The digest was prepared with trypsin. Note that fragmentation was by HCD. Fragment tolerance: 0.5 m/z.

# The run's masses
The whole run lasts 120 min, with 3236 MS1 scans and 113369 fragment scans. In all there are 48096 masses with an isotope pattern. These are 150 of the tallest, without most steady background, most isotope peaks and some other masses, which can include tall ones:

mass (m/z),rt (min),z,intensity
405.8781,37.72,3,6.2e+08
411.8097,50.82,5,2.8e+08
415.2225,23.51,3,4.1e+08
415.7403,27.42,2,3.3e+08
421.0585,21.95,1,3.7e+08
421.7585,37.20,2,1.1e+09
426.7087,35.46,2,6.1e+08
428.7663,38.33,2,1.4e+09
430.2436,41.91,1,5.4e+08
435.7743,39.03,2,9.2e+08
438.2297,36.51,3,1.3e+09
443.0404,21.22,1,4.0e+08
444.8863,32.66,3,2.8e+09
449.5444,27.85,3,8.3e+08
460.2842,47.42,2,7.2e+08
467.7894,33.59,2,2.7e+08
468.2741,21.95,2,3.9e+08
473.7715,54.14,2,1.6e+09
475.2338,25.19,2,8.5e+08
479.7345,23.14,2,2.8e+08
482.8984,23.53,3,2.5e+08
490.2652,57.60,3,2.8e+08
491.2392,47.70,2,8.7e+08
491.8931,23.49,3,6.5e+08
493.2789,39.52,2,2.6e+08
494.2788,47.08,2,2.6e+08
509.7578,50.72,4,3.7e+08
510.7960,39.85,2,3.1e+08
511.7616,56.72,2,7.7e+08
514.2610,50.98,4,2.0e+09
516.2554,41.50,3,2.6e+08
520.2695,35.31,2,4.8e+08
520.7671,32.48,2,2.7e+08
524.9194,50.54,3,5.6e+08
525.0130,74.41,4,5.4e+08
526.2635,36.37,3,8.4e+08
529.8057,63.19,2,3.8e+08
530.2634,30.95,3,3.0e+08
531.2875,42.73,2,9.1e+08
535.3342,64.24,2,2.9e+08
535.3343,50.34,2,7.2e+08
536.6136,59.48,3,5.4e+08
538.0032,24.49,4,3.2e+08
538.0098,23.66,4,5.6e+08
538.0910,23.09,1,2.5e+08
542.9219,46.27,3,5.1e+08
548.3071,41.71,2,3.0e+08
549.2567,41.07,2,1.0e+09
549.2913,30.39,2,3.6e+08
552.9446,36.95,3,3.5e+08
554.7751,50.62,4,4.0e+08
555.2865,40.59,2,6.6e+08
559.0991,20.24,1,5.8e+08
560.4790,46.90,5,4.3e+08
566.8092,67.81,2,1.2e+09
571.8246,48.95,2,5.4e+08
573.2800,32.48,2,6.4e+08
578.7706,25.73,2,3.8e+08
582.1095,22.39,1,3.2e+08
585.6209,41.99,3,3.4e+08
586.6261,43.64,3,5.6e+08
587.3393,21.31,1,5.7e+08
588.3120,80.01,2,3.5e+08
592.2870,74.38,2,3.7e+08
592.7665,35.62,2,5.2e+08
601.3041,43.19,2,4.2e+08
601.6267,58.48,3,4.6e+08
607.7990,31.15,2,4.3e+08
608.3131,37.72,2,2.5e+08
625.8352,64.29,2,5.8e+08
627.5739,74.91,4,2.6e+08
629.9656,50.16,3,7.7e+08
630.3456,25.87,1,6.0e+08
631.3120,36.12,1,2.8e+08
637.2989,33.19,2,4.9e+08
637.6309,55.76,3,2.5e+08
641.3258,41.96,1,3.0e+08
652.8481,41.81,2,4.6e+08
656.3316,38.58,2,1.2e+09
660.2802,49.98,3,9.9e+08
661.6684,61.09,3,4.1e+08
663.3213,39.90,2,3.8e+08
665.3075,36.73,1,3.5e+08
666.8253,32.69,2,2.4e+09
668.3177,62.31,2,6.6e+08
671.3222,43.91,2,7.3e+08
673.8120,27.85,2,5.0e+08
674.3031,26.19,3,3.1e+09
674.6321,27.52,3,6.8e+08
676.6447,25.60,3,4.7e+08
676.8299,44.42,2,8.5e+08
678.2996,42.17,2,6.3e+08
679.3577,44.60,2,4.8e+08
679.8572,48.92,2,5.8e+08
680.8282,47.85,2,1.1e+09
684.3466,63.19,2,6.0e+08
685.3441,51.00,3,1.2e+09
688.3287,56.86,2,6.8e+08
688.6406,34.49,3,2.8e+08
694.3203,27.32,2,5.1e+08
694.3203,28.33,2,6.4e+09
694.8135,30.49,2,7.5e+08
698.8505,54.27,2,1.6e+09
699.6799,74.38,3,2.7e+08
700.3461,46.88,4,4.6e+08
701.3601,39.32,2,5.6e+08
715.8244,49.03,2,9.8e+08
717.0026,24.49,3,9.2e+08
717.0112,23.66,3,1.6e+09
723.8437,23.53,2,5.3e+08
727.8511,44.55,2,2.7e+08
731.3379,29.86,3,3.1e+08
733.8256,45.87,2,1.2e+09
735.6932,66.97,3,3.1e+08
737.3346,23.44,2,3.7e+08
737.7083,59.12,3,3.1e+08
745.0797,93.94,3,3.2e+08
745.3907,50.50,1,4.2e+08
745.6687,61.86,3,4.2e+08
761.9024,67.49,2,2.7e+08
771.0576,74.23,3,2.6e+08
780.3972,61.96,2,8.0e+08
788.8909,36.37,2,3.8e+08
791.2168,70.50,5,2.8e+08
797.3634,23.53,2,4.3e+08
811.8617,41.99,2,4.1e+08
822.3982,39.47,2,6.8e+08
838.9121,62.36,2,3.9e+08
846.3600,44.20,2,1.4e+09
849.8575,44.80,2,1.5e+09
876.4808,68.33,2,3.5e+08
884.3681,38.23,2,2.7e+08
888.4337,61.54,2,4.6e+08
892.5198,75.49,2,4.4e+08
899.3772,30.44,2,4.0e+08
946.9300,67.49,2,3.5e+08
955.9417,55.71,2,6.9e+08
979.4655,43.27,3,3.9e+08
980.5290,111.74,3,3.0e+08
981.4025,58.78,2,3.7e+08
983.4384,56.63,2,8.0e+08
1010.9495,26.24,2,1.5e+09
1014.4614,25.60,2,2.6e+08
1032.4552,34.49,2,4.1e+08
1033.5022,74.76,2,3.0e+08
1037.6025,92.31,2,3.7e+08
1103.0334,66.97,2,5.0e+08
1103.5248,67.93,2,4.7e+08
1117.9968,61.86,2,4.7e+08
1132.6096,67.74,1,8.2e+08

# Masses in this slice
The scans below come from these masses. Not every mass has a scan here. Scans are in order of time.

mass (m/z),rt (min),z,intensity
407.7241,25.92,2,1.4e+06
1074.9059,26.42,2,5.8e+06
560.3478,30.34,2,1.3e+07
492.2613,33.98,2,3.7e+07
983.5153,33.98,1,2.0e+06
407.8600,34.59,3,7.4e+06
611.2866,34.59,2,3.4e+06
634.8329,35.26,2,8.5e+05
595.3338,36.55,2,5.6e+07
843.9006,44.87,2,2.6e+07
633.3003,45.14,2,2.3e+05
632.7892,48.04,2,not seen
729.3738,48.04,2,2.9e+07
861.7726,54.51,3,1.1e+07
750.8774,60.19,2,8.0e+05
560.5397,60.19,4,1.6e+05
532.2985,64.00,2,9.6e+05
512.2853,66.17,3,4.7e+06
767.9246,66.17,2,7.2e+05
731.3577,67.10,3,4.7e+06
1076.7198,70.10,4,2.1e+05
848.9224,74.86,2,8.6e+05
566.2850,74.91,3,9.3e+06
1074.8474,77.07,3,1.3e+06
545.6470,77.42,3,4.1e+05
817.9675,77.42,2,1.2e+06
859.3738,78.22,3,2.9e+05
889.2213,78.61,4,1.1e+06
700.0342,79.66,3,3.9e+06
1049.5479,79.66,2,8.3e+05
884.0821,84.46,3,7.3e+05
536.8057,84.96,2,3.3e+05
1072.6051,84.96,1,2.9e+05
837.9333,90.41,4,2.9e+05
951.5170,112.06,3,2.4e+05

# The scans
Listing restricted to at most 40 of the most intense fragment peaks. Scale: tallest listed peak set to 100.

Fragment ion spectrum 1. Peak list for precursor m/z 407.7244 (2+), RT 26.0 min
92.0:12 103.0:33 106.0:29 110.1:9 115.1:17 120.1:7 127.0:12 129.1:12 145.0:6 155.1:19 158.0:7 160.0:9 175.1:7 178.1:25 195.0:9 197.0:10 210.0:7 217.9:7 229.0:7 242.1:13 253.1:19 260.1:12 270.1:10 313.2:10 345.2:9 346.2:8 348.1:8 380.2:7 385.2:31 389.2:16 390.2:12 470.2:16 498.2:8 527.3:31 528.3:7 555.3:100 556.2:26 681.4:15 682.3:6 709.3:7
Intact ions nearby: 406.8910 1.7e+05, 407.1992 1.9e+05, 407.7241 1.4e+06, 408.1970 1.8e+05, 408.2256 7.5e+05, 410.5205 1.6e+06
Peaks accounted for: y1 +S at 106.0, y3 +PG at 260.1, b2 +LR at 270.1, b3 +D at 385.2, b4 +L at 498.2, b5 +G at 555.3, b7 +PG at 709.3, y2-H2O at 145.0, b2-NH3 at 253.1, a7 at 681.4, a2 or y3-H2O at 242.1, a5 or y6-H2O at 527.3, b5 isotope at 556.2
ID: LRDLGPGS
Assignment confidence: 98%

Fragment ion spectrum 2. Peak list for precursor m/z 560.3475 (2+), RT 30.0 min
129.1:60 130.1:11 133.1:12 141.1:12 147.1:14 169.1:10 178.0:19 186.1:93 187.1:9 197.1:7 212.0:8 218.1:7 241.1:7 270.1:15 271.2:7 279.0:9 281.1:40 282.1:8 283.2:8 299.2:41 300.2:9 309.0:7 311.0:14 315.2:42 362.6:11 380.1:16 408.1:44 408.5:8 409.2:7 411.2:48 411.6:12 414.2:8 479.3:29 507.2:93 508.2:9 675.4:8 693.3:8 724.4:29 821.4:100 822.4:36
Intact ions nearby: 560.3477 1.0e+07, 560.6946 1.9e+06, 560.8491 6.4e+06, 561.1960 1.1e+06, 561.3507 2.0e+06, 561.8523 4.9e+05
Peaks accounted for: y1 +K at 147.1, y2 +A at 218.1, y3 +P at 315.2, y4 +V at 414.2, y7 +PNV at 724.4, y7++ at 362.6, y8 +P at 821.4, y8++ at 411.2, b2 +GK at 186.1, b3 +I at 299.2, y1-H2O at 129.1, b2-NH3 at 169.1, b3-H2O at 281.1, y8 isotope at 822.4
ID: GKIPPNVVPAK
Assignment confidence: 99%

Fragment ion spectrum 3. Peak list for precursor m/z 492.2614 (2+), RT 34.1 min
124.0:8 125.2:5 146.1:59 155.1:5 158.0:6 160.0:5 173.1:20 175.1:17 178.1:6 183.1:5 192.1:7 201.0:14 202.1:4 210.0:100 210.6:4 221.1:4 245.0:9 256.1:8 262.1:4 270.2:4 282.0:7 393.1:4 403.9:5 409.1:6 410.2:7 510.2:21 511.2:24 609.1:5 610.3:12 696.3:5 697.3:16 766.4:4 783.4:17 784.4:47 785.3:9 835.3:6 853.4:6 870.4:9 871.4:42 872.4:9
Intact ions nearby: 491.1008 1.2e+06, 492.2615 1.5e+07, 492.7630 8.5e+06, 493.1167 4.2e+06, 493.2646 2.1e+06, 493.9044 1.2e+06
Peaks accounted for: y1 +R at 175.1, y2 +S at 262.1, y3 +F at 409.1, y4 +T at 510.2, y4++ at 256.1, y6 +SV at 696.3, y7 +S at 783.4, y8 +S at 870.4, b2 +LS at 201.0, y1-NH3 at 158.0, y2-NH3 at 245.0, y7-NH3 at 766.4, y8-NH3 at 853.4, b2-H2O at 183.1, b3-H2O at 270.2, a2 at 173.1
ID: LSSSVTFSR
Assignment confidence: 99%

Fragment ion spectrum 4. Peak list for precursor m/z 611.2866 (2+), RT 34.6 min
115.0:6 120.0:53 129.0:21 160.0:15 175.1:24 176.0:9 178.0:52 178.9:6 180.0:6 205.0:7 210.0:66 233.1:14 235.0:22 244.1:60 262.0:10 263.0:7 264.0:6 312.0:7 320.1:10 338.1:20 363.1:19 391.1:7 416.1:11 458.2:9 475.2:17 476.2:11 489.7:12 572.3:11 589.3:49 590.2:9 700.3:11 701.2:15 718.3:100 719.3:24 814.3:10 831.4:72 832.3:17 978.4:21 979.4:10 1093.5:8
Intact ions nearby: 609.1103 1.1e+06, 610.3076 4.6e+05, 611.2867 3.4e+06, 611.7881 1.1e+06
Peaks accounted for: y1 +R at 175.1, y2 +Y at 338.1, y3 +H at 475.2, y4 +N at 589.3, y5 +E at 718.3, y6 +L at 831.4, y6++ at 416.1, y7 +F at 978.4, y7++ at 489.7, y8 +D at 1093.5, b2 +AG at 129.0, b3 +D at 244.1, b4 +F at 391.1, y2-H2O at 320.1, y3-NH3 at 458.2, y4-NH3 at 572.3, y5-H2O at 700.3, y5-NH3 at 701.2, y6-NH3 at 814.3, a4 at 363.1, F immonium at 120.0, y4 isotope at 590.2, y5 isotope at 719.3, y6 isotope at 832.3, y7 isotope at 979.4
ID: AGDFLENHYR
Assignment confidence: 99%

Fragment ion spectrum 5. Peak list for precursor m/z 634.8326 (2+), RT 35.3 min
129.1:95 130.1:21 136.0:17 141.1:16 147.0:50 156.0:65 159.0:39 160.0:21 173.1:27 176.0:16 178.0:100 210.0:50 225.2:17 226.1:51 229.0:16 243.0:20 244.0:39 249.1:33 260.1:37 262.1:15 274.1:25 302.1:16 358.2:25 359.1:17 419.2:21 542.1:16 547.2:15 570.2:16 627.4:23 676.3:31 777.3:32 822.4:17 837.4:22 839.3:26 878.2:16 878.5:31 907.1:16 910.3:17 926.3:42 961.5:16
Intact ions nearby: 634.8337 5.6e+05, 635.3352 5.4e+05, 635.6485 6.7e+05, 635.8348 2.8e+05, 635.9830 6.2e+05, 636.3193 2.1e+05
Peaks accounted for: y1 +K at 147.0, y2 +L at 260.1, y7 at 777.3, y8 +T at 878.5, b2 +DK at 244.0, b8 at 910.3, y1-H2O at 129.1, b2-H2O at 226.1
ID: DKM[Oxidation]TMSTVVLK
Assignment confidence: 95%

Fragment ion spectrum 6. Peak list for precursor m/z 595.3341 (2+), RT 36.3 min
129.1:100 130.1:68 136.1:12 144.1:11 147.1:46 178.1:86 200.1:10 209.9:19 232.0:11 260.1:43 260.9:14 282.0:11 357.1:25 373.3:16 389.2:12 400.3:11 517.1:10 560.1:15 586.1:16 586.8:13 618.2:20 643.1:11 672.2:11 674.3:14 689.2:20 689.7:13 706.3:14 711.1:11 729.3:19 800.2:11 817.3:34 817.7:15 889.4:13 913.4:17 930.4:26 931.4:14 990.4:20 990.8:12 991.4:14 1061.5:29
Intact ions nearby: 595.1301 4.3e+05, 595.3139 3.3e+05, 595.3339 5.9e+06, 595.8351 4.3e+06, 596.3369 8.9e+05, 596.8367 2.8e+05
Peaks accounted for: y1 +K at 147.1, y2 +L at 260.1, y3 +I at 373.3, y6 +VEQ at 729.3, y7 +C[Carbamidomethyl] at 889.4, y8 +T at 990.4, y9 +A at 1061.5, b2 +KA at 200.1, b5 +TC[Carbamidomethyl]V at 560.1, b6 +E at 689.2, b7 +Q at 817.3, b8 +I at 930.4, y1-H2O at 129.1, b6-NH3 at 672.2, b7-NH3 at 800.2, b8-NH3 at 913.4, parent-H2O++ at 586.1, b8 isotope at 931.4
ID: KATC[Carbamidomethyl]VEQILK
Assignment confidence: 99%

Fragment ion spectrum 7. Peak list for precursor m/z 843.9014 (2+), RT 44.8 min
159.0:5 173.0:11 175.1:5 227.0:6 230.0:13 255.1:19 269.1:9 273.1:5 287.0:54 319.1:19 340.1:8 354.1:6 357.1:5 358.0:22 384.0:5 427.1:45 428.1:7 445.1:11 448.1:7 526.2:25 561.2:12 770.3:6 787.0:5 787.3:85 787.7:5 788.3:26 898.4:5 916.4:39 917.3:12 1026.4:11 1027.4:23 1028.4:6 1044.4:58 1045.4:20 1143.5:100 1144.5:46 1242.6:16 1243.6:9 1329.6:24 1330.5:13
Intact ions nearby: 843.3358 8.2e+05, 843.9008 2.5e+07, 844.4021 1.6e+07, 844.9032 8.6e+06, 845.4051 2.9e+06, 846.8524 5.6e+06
Peaks accounted for: y1 +R at 175.1, y3 +GS at 319.1, y4 +E at 448.1, y5 +L at 561.2, y7 +PE at 787.3, y8 +E at 916.4, y9 +Q at 1044.4, y10 +V at 1143.5, y11 +V at 1242.6, y12 +S at 1329.6, b1 +[Carbamyl]-E at 173.0, b2 +G at 230.0, b3 +G at 287.0, b4 +A at 358.0, b5 +S at 445.1, y7-NH3 at 770.3, y8-H2O at 898.4, y9-H2O at 1026.4, y9-NH3 at 1027.4, b3-H2O at 269.1, b4-H2O at 340.1, b5-H2O at 427.1, b6-H2O at 526.2, b5-H2O isotope at 428.1, y8 isotope at 917.3, y9-NH3 isotope at 1028.4, y9 isotope at 1045.4, y10 isotope at 1144.5, y11 isotope at 1243.6, y12 isotope at 1330.5
ID: [Carbamyl]-EGGASVVQEPELEGSR
Assignment confidence: 85%

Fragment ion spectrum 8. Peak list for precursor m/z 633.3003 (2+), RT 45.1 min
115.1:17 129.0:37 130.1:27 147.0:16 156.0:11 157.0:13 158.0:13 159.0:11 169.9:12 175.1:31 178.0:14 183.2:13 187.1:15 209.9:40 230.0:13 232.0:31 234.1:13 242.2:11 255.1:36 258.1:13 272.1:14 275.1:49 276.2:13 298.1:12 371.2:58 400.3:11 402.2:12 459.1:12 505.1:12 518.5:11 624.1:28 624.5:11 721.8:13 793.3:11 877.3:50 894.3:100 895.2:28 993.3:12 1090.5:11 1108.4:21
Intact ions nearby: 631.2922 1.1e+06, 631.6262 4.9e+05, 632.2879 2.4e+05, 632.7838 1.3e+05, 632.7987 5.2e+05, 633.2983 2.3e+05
Peaks accounted for: y1 +R at 175.1, y2 +P at 272.1, y3 +V at 371.2, y6 +FC[Carbamidomethyl]D at 793.3, y8 +WE at 1108.4, b6 at 894.3, b7 +V at 993.3, b8 +P at 1090.5, y1-H2O at 157.0, y1-NH3 at 158.0, y2-NH3 at 255.1, b6-NH3 at 877.3, a1 at 129.0, W immonium at 159.0, b6 isotope at 895.2
ID: RWEFC[Carbamidomethyl]DVPR as its M+1 isotope
Assignment confidence: 99%

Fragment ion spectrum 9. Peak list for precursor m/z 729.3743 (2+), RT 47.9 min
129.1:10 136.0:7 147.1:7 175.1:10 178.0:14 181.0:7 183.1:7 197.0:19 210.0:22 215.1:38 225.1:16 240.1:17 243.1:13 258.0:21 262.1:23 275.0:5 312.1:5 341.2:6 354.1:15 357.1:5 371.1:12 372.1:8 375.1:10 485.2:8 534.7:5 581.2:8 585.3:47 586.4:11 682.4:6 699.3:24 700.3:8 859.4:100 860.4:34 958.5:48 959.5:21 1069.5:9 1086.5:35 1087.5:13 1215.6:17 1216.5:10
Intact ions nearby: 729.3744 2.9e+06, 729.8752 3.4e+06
Peaks accounted for: y1 +R at 175.1, y2 +S at 262.1, y3 +I at 375.1, y5 +PI at 585.3, y6 +N at 699.3, y7 +C[Carbamidomethyl] at 859.4, y8 +V at 958.5, y9 +Q at 1086.5, y10 +E at 1215.6, b2 +EL at 243.1, b3 +E at 372.1, y3-H2O at 357.1, y6-NH3 at 682.4, y6-H2O++ at 341.2, y9-NH3 at 1069.5, y9-H2O++ at 534.7, b2-H2O at 225.1, b3-H2O at 354.1, b5-H2O at 581.2, a2 at 215.1, y5 isotope at 586.4, y6 isotope at 700.3, y7 isotope at 860.4, y8 isotope at 959.5, y9 isotope at 1087.5, y10 isotope at 1216.5
ID: ELEQVC[Carbamidomethyl]NPIISR
Assignment confidence: 99%

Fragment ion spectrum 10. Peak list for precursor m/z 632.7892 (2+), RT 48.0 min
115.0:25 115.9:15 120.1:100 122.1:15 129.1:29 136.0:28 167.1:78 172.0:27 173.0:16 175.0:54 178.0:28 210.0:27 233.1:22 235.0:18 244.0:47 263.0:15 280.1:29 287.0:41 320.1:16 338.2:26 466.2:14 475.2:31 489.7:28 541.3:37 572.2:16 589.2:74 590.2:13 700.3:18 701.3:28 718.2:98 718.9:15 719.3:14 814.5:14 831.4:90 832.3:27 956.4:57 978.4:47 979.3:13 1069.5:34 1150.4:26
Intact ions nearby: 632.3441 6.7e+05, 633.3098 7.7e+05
Relative to scan 4, this peptide measures about 43.01 Da heavier. Recurring here: scan 4's y1, y2, y3, y4, y5, y6, y7 and y7++. Shifted by that mass: that scan's b2 to 172.0, b3 to 287.0.
Peaks accounted for: y1 +R at 175.0, y2 +Y at 338.2, y3 +H at 475.2, y4 +N at 589.2, y5 +E at 718.2, y6 +L at 831.4, y7 +F at 978.4, y7++ at 489.7, y9 +GD at 1150.4, b1 +[Carbamyl]-A at 115.0, b2 +G at 172.0, b3 +D at 287.0, y2-H2O at 320.1, y4-NH3 at 572.2, y5-H2O at 700.3, y5-NH3 at 701.3, F immonium at 120.1, Y immonium at 136.0, y4 isotope at 590.2, y6 isotope at 832.3, y7 isotope at 979.3
ID: [Carbamyl]-AGDFLENHYR
Assignment confidence: 85%

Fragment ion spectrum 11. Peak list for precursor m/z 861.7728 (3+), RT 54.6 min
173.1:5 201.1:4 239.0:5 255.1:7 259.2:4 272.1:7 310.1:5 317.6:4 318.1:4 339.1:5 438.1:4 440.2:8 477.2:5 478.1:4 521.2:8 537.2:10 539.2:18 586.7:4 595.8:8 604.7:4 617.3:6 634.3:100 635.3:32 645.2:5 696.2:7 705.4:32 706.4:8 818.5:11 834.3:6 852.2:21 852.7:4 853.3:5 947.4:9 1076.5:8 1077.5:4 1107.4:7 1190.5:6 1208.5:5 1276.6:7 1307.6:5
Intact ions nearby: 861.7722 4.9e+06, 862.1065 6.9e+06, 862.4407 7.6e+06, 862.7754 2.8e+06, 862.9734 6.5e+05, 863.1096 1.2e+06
Peaks accounted for: y2 +PR at 272.1, y4 +PA at 440.2, y5 +P at 537.2, y6 +P at 634.3, y6++ at 317.6, y7 +A at 705.4, y8 +L at 818.5, y9 +E at 947.4, y10 +E at 1076.5, y12 +TV at 1276.6, b2 +TH at 239.0, b3 +A at 310.1, b5 +AG at 438.1, b6 +T at 539.2, b9 +PSE at 852.2, b12 +PSA at 1107.4, b13 +T at 1208.5, b13++ at 604.7, b14 +V at 1307.6, y2-NH3 at 255.1, y6-NH3 at 617.3, b6-H2O at 521.2, b9-H2O at 834.3, b13-H2O at 1190.5, b13-H2O++ at 595.8, b14-H2O++ at 645.2, y6 isotope at 635.3, y7 isotope at 706.4, y10 isotope at 1077.5
ID: THAAGTPSEPSATVTVEELAPPPAPR
Assignment confidence: 99%

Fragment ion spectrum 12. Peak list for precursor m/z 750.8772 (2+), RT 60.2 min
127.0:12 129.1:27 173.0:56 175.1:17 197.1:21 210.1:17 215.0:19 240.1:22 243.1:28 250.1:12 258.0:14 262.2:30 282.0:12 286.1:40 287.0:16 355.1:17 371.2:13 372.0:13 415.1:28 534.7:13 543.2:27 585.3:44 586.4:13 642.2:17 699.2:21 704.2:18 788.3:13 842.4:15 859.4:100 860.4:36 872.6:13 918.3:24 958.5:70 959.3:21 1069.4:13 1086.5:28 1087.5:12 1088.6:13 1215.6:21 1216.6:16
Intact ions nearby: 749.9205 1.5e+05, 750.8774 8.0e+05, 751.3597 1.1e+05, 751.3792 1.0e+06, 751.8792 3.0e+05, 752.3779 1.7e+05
Against scan 9, the neutral mass is about 43.01 Da heavier. Recurring here: that scan's y1, y2, y5, y6, y7, y8, y9 and y10. Shifted by that mass: scan 9's b2 to 286.1, b3 to 415.1.
Peaks accounted for: y1 +R at 175.1, y2 +S at 262.2, y5 +PII at 585.3, y6 +N at 699.2, y7 +C[Carbamidomethyl] at 859.4, y8 +V at 958.5, y9 +Q at 1086.5, y10 +E at 1215.6, b1 +[Carbamyl]-E at 173.0, b2 +L at 286.1, b3 +E at 415.1, b4 +Q at 543.2, b5 +V at 642.2, y7-NH3 at 842.4, y9-NH3 at 1069.4, a2 at 258.0, y5 isotope at 586.4, y7 isotope at 860.4, y9 isotope at 1087.5, y10 isotope at 1216.6
ID: [Carbamyl]-ELEQVC[Carbamidomethyl]NPIISR
Assignment confidence: 90%

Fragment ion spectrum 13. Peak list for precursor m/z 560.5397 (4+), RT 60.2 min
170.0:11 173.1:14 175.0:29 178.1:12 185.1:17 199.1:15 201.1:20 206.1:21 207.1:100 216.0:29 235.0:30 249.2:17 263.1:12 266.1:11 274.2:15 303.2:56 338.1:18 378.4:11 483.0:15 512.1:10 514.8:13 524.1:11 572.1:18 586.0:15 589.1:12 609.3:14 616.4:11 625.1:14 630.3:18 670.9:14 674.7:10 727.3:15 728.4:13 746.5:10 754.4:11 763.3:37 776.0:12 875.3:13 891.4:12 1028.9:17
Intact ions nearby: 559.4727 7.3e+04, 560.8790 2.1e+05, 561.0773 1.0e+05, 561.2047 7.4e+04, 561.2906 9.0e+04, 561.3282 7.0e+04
Peaks accounted for: none made
ID: unidentified

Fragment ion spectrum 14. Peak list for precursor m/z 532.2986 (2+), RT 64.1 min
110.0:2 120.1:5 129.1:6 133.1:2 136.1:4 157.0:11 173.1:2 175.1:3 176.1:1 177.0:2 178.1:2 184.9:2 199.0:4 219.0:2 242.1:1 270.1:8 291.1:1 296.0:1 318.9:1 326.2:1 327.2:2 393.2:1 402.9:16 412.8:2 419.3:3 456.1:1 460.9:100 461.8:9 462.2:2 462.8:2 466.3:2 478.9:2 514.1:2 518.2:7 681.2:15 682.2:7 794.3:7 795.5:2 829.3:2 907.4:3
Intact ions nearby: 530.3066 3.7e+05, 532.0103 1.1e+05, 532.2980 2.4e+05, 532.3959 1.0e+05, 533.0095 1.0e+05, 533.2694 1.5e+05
Peaks accounted for: y1 +N at 133.1, y7 at 794.3, b2 +VV at 199.0, b3 +A at 270.1, b7 at 681.2, Y immonium at 136.1, b7 isotope at 682.2, y7 isotope at 795.5
ID: VVAALRASYN
Assignment confidence: 55%
Other candidates: RISSASSLSR, 5%
More than one sequence is compatible with the scan.

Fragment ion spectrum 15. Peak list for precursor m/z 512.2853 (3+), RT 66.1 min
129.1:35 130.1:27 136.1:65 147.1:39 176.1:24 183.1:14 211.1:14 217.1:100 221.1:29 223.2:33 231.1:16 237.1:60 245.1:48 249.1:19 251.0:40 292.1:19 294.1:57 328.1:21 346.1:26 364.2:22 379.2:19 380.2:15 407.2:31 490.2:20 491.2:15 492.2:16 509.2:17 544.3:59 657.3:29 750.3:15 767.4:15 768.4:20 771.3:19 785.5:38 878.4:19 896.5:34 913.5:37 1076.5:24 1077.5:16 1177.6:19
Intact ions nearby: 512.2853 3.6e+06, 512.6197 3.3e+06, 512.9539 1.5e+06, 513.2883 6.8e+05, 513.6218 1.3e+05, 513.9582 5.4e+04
Peaks accounted for: y1 +K at 147.1, y2 +F at 294.1, y3 +I at 407.2, y4 +H at 544.3, y5 +L at 657.3, y6 +Q at 785.5, y7 +Q at 913.5, y8 +Y at 1076.5, y9 +T at 1177.6, b2 +IP at 211.1, b6 at 750.3, b7 +Q at 878.4, y1-H2O at 129.1, y6-NH3 at 768.4, a2 at 183.1, Y immonium at 136.1, y8 isotope at 1077.5
ID: IPFTYQQLHIFK
Assignment confidence: 99%

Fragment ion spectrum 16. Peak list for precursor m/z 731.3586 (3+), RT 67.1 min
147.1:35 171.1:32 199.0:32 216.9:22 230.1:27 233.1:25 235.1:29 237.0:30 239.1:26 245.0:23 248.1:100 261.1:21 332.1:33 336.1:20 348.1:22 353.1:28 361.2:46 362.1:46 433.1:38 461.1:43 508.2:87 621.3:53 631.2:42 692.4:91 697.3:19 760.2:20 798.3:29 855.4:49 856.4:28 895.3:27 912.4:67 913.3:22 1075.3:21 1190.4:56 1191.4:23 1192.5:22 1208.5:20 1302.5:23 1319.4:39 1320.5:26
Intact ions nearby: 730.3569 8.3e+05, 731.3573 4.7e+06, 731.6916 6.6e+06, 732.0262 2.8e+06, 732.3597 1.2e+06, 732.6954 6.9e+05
Peaks accounted for: y1 +K at 147.1, y2 +T at 248.1, y3 +L at 361.2, y4 +F at 508.2, y5 +I at 621.3, y6 +A at 692.4, y7 +Y at 855.4, b2 +ES at 216.9, b10 at 1208.5, y2-H2O at 230.1, b2-H2O at 199.0, b6-H2O at 697.3, b7-H2O at 798.3, b8-H2O at 912.4, b9-H2O at 1075.3, b10-H2O at 1190.4, y7 isotope at 856.4, b10-H2O isotope at 1191.4
ID: ESYVVHTNYDEYAIFLTK
Assignment confidence: 99%

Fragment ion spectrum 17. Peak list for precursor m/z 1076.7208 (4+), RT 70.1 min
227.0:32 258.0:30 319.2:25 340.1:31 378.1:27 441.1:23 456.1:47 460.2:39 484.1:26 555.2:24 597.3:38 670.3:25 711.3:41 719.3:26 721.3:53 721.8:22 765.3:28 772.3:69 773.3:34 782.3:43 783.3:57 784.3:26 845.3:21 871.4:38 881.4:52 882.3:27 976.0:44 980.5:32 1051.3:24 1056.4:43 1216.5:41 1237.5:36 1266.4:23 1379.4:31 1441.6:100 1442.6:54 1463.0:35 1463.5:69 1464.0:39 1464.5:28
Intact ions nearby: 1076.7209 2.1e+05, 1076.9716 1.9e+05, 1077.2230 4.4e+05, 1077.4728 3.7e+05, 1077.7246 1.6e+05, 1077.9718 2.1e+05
Peaks accounted for: y3 +SGR at 319.2, y4 +H at 456.1, y5 +V at 555.2, y7 +GC[Carbamidomethyl] at 772.3, y8 +V at 871.4, y10 +GQ at 1056.4, y11 +C[Carbamidomethyl] at 1216.5, y13 +PQ at 1441.6, y13++ at 721.3, y15++ +SC[Carbamidomethyl] at 845.3, y22+++ at 782.3, y27++ at 1463.5, y27+++ at 976.0, b6 at 783.3, b10 at 1266.4, b11 +L at 1379.4, b6-H2O at 765.3, y7 isotope at 773.3, b6 isotope at 784.3, y13 isotope at 1442.6
ID: ISC[Carbamidomethyl]QFM[Oxidation]PC[Carbamidomethyl]PELPPNC[Carbamidomethyl]IEAVVAADSC[Carbamidomethyl]PQC[Carbamidomethyl]GQVGC[Carbamidomethyl]VHSGR
Assignment confidence: 90%

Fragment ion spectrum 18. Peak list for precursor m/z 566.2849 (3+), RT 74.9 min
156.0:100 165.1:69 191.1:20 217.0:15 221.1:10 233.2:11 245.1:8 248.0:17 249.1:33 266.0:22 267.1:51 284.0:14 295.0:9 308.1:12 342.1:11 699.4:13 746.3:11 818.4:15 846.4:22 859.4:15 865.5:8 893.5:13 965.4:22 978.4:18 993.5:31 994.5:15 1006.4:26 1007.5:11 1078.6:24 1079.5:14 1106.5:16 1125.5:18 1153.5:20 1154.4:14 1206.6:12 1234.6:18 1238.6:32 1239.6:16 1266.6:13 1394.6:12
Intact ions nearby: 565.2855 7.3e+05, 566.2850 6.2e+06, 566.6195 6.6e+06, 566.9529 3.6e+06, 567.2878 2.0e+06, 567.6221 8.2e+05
Peaks accounted for: y1 +H at 156.0, y2 +Q at 284.0, b2 +FC[Carbamidomethyl] at 308.1, b6 at 746.3, b7 +F at 893.5, b8 +L at 1006.4, b9 +F at 1153.5, y2-H2O at 266.0, y2-NH3 at 267.1, b8 isotope at 1007.5, b9 isotope at 1154.4
ID: FC[Carbamidomethyl]ANRPFLFFIQH
Assignment confidence: 99%

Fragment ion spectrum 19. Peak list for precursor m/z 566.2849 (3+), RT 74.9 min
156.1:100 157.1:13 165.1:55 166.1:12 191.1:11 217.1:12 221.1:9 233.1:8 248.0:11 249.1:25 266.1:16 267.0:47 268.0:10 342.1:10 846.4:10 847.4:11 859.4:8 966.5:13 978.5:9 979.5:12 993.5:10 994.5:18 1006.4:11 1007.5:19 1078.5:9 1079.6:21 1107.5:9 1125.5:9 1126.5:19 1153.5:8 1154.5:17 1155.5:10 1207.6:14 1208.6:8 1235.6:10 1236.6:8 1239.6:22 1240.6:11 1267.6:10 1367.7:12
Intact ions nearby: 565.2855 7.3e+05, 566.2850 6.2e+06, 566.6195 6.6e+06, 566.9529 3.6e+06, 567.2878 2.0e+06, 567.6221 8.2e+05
Peaks accounted for: none made
ID: unassigned

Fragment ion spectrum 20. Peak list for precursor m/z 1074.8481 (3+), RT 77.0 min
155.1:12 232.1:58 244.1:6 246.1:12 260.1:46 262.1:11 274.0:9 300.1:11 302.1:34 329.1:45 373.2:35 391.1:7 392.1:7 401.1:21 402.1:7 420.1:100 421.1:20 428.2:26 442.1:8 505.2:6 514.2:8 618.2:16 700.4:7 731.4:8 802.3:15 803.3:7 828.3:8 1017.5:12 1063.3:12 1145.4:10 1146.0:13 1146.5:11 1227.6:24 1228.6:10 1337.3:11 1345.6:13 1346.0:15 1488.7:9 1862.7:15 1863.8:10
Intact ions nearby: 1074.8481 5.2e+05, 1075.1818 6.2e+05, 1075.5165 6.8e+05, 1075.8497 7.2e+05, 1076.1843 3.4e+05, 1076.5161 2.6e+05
Peaks accounted for: y2 +KD at 262.1, y3 +E at 391.1, y5 +NL at 618.2, y6 +L at 731.4, y7 +A at 802.3, y9 +NT at 1017.5, y11 +PL at 1227.6, y13 +C[Carbamidomethyl]T at 1488.7, y16 +PNY at 1862.7, y20++ at 1146.0, y24++ at 1346.0, b2 +C[Carbamidomethyl]V at 260.1, b3 +C[Carbamidomethyl] at 420.1, y2-H2O at 244.1, y3-H2O at 373.2, a2 at 232.1, a3 at 392.1, a4 at 505.2, b3 isotope at 421.1, y7 isotope at 803.3, y11 isotope at 1228.6, y16 isotope at 1863.8
ID: C[Carbamidomethyl]VC[Carbamidomethyl]LPGFVPSDKPNYC[Carbamidomethyl]TPLNTALNLEKD
Assignment confidence: 90%

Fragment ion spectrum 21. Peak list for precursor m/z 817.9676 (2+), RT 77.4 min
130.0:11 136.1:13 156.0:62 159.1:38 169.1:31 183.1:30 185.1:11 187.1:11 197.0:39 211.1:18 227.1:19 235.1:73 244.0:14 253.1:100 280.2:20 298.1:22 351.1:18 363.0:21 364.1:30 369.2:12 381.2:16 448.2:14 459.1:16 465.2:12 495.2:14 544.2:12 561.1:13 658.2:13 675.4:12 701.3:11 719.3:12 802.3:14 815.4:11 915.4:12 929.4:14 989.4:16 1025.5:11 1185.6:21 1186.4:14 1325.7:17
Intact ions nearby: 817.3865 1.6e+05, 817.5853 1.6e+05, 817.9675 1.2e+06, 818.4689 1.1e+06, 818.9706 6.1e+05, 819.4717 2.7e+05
Peaks accounted for: y1 +H at 156.0, y2 +P at 253.1, y3 +Q at 381.2, y12 at 1325.7, b2 +VP at 197.0, b8 at 802.3, b9 +L at 915.4, y2-H2O at 235.1, y3-NH3 at 364.1, y7-H2O at 815.4, a2 at 169.1, a4 at 369.2, Y immonium at 136.1
ID: VPLSANGYLLLIQPH
Assignment confidence: 99%

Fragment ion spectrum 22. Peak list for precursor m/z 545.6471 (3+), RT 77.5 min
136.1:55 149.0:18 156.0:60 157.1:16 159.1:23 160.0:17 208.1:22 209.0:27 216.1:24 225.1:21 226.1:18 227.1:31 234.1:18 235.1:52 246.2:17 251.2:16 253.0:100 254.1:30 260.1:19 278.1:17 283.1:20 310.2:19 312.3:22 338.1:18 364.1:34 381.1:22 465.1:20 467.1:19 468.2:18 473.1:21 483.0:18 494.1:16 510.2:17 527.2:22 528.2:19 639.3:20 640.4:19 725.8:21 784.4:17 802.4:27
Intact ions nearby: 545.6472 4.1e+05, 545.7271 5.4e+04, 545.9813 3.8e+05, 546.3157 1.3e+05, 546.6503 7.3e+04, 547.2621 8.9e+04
The same neutral mass as scan 21, at another charge and at about the same time. The peaks in common include scan 21's b8, y1, y2 and y3.
Peaks accounted for: y1 +H at 156.0, y2 +P at 253.0, y3 +Q at 381.1, y4 +I at 494.1, y9++ at 527.2, b3 +VPL at 310.2, b7 at 639.3, b8 +Y at 802.4, y2-H2O at 235.1, y3-NH3 at 364.1, b8-H2O at 784.4, Y immonium at 136.1
ID: VPLSANGYLLLIQPH
Assignment confidence: 99%

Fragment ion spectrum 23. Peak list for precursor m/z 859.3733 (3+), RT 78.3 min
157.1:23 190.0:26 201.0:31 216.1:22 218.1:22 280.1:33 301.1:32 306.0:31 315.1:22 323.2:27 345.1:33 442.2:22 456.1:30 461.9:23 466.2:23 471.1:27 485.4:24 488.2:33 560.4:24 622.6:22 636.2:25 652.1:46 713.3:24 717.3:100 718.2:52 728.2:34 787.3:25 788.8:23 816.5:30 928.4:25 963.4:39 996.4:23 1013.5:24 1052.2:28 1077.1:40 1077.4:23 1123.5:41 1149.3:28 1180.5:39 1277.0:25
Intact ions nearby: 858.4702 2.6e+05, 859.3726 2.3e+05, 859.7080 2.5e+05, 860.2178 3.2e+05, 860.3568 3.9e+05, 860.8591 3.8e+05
Peaks accounted for: y4 at 488.2, y7 +GTA at 717.3, y8 +V at 816.5, y9 +F at 963.4, y10 +C[Carbamidomethyl] at 1123.5, y11 +G at 1180.5, y1-H2O at 157.1, y15-H2O++ at 788.8, a2 or y5++ at 280.1, y7 isotope at 718.2
ID: C[Carbamidomethyl]FGPSIC[Carbamidomethyl]C[Carbamidomethyl]GDELGC[Carbamidomethyl]FVGTAEALR
Assignment confidence: 90%

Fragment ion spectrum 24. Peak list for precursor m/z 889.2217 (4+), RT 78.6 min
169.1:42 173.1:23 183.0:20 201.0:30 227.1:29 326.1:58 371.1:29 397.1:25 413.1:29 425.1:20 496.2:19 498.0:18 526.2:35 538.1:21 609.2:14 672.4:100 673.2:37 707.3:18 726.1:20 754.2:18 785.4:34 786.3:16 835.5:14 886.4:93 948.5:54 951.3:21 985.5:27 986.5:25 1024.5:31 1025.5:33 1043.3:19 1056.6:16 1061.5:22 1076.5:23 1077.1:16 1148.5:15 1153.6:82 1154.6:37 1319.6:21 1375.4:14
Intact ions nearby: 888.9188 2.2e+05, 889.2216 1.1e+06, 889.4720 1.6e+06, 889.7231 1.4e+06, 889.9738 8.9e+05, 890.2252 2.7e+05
Peaks accounted for: y6 at 672.4, y7 +L at 785.4, y8 +T at 886.4, y9 +V at 985.5, y10 +A at 1056.6, y11 +P at 1153.6, y17++ at 948.5, y30+++ at 1043.3, b2 +EA at 201.0, b7 at 754.2, b8++ +A at 413.1, b19++ at 951.3, b2-H2O at 183.0, b5-H2O at 538.1, a2 at 173.1, y7 isotope at 786.3, y11 isotope at 1154.6
ID: EAEPEVVAEGAPGRPVAELQLEEPAVTLPSEVLK
Assignment confidence: 90%

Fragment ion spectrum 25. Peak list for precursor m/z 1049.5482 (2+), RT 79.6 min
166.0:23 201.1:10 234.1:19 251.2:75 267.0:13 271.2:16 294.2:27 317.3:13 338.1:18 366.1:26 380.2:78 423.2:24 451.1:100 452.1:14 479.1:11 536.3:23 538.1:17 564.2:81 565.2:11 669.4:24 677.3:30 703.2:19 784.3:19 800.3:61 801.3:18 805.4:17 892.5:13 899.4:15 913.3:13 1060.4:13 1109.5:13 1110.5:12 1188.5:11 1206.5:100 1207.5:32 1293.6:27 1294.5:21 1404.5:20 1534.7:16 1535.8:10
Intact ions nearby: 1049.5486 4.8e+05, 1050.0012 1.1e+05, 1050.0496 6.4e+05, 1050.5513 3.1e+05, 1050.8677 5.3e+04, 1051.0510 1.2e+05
Peaks accounted for: y2 +FK at 294.2, y5 +FDI at 669.4, y6 +D at 784.3, y7 +D at 899.4, y9 +PI at 1109.5, y10 +P at 1206.5, y11 +S at 1293.6, y13 +IQ at 1534.7, b2 +IH at 251.2, b3 +E at 380.2, b4 +A at 451.1, b5 +I at 564.2, b6 +I at 677.3, b7 +Q at 805.4, b8 +S at 892.5, y10-H2O at 1188.5, a4 at 423.2, a5 at 536.3, b4 isotope at 452.1, b5 isotope at 565.2, y10 isotope at 1207.5, y11 isotope at 1294.5, y13 isotope at 1535.8
ID: IHEAIIQSPPIDDFDIFK
Assignment confidence: 99%

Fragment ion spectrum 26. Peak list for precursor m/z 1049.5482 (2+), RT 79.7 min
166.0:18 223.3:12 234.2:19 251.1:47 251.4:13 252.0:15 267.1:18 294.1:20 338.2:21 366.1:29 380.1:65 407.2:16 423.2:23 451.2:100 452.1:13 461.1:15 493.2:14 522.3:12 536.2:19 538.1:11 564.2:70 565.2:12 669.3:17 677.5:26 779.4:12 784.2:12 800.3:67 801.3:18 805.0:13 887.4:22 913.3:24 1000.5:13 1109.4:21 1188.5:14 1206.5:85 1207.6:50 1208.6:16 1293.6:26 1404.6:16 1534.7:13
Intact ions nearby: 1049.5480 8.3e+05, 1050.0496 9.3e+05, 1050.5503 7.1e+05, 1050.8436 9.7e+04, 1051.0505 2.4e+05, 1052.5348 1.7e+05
Same precursor as scan 25 and at about the same time. Shared peaks include that scan's b6, y2, y5, y6, y9, y10, y11 and y13.
Peaks accounted for: y2 +FK at 294.1, y3 +I at 407.2, y4 +D at 522.3, y5 +F at 669.3, y6 +D at 784.2, y9 +PID at 1109.4, y10 +P at 1206.5, y11 +S at 1293.6, y13 +IQ at 1534.7, b2 +IH at 251.1, b3 +E at 380.1, b4 +A at 451.2, b5 +I at 564.2, b6 +I at 677.5, y10-H2O at 1188.5, y12-NH3 at 1404.6, a4 at 423.2, a5 at 536.2, b4 isotope at 452.1, b5 isotope at 565.2, y10 isotope at 1207.6
ID: IHEAIIQSPPIDDFDIFK
Assignment confidence: 99%

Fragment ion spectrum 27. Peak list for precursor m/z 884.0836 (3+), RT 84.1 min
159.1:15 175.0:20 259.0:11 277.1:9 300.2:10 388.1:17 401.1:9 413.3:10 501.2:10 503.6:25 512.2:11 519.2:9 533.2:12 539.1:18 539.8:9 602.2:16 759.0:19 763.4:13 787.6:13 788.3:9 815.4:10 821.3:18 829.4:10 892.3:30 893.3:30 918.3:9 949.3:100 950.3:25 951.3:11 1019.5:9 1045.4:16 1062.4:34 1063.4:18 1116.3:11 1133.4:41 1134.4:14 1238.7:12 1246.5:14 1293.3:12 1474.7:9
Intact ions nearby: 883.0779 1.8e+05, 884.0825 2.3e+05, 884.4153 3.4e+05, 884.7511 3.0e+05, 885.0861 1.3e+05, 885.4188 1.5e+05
Peaks accounted for: y1 +R at 175.0, y6 at 821.3, y7 +A at 892.3, y8 +G at 949.3, y9 +L at 1062.4, y10 +A at 1133.4, y11 +L at 1246.5, y13 +DI at 1474.7, y14++ +V at 787.6, b2 +EM[Oxidation] at 277.1, b4 +EL at 519.2, b23++ at 1238.7, y3-NH3 at 401.1, y9-NH3 at 1045.4, b2-H2O at 259.0, b3-H2O at 388.1, b4-H2O at 501.2, b5-H2O at 602.2, y8 isotope at 950.3, y9 isotope at 1063.4, y10 isotope at 1134.4
ID: EM[Oxidation]ELTSGELAVDILALGAC[Carbamidomethyl]ENQDR
Assignment confidence: 99%

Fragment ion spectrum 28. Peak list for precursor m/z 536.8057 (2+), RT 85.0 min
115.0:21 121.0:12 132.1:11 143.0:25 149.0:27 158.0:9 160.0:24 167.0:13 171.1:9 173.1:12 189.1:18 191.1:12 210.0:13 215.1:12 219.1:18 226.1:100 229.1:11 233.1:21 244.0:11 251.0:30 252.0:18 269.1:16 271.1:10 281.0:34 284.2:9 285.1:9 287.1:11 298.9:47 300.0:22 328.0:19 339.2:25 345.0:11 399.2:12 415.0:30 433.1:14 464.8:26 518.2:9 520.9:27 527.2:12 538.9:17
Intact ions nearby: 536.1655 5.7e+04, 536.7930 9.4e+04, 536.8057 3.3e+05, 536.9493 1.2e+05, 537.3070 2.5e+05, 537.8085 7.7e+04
Peaks accounted for: y1 +L at 132.1, y2 +G at 189.1, y5 +PQL at 527.2, b2 +VD at 215.1, b3 +I at 328.0, b4 +A at 399.2, y2-H2O at 171.1, y3-H2O at 284.2
ID: VDIAFPQLGL
Assignment confidence: 90%

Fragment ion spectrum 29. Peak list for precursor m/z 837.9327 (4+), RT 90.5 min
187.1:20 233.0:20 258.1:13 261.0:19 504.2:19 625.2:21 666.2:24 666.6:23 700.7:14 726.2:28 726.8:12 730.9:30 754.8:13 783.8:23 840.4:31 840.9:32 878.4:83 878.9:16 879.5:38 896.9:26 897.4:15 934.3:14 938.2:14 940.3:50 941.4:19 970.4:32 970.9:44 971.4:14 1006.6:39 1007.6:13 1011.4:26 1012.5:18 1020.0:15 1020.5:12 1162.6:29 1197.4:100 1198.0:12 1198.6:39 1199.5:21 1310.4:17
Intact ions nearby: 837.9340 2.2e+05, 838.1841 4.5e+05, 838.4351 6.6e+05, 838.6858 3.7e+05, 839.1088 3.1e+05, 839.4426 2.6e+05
Peaks accounted for: y6 at 666.2, y8 +PD at 878.4, y9 +K at 1006.6, y9++ at 504.2, y11 +GV at 1162.6, y14++ +SSD at 726.8, y15++ +D at 783.8, y16++ +I at 840.9, y17++ +L at 896.9, y18++ +F at 970.9, y19++ +V at 1020.0, b2 +YP at 261.0, b6 at 625.2, b9 +EAD at 940.3, b10 +A at 1011.4, b12 +AD at 1197.4, b13 +I at 1310.4, a2 at 233.0, b9 isotope at 941.4, y9 isotope at 1007.6, b10 isotope at 1012.5
ID: YPPPAVEADAADIVFLIDSSDGVKPDGIAHIR
Assignment confidence: 99%

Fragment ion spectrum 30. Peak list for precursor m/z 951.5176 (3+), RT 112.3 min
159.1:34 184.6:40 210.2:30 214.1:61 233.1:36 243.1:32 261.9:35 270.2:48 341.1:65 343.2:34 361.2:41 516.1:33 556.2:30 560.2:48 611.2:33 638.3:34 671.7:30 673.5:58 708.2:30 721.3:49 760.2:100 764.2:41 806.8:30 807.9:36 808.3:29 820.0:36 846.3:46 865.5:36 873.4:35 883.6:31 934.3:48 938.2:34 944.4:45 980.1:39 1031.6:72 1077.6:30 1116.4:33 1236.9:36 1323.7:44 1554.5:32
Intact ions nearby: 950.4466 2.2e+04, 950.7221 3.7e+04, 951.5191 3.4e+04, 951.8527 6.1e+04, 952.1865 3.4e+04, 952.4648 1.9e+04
Peaks accounted for: y5 at 560.2, y6 +L at 673.5, y7 +S at 760.2, y8 +L at 873.4, y9 +A at 944.4, y10 +S at 1031.6, a2 at 159.1
ID: GESPTANVLLSPLSVATALSALSLGAEQR
Assignment confidence: 60%

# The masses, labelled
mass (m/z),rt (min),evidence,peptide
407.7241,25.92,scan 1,LRDLGPGS
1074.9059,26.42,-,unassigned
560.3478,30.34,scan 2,GKIPPNVVPAK
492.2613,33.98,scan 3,LSSSVTFSR
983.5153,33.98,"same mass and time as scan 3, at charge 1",LSSSVTFSR
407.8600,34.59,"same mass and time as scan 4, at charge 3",AGDFLENHYR
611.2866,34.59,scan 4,AGDFLENHYR
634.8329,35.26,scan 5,DKM[Oxidation]TMSTVVLK
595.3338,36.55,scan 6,KATC[Carbamidomethyl]VEQILK
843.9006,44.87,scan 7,[Carbamyl]-EGGASVVQEPELEGSR
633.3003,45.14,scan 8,RWEFC[Carbamidomethyl]DVPR as its M+1 isotope
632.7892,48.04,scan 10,[Carbamyl]-AGDFLENHYR
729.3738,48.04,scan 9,ELEQVC[Carbamidomethyl]NPIISR
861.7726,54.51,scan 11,THAAGTPSEPSATVTVEELAPPPAPR
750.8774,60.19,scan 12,[Carbamyl]-ELEQVC[Carbamidomethyl]NPIISR
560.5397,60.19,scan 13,unassigned
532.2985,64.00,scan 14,VVAALRASYN (uncertain)
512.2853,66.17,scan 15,IPFTYQQLHIFK
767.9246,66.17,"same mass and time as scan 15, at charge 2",IPFTYQQLHIFK
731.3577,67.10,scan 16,ESYVVHTNYDEYAIFLTK
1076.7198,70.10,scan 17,ISC[Carbamidomethyl]QFM[Oxidation]PC[Carbamidomethyl]PELPPNC[Carbamidomethyl]IEAVVAADSC[Carbamidomethyl]PQC[Carbamidomethyl]GQVGC[Carbamidomethyl]VHSGR
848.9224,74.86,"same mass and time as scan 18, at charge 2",FC[Carbamidomethyl]ANRPFLFFIQH
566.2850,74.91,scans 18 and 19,FC[Carbamidomethyl]ANRPFLFFIQH
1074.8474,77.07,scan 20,C[Carbamidomethyl]VC[Carbamidomethyl]LPGFVPSDKPNYC[Carbamidomethyl]TPLNTALNLEKD
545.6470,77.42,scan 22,VPLSANGYLLLIQPH
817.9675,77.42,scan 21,VPLSANGYLLLIQPH
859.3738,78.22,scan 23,C[Carbamidomethyl]FGPSIC[Carbamidomethyl]C[Carbamidomethyl]GDELGC[Carbamidomethyl]FVGTAEALR
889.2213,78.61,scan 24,EAEPEVVAEGAPGRPVAELQLEEPAVTLPSEVLK
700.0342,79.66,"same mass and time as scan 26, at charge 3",IHEAIIQSPPIDDFDIFK
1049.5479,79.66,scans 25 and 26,IHEAIIQSPPIDDFDIFK
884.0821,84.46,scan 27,EM[Oxidation]ELTSGELAVDILALGAC[Carbamidomethyl]ENQDR
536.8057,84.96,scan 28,VDIAFPQLGL
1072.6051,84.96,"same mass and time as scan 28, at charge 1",VDIAFPQLGL
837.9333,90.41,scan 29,YPPPAVEADAADIVFLIDSSDGVKPDGIAHIR
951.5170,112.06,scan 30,GESPTANVLLSPLSVATALSALSLGAEQR (uncertain)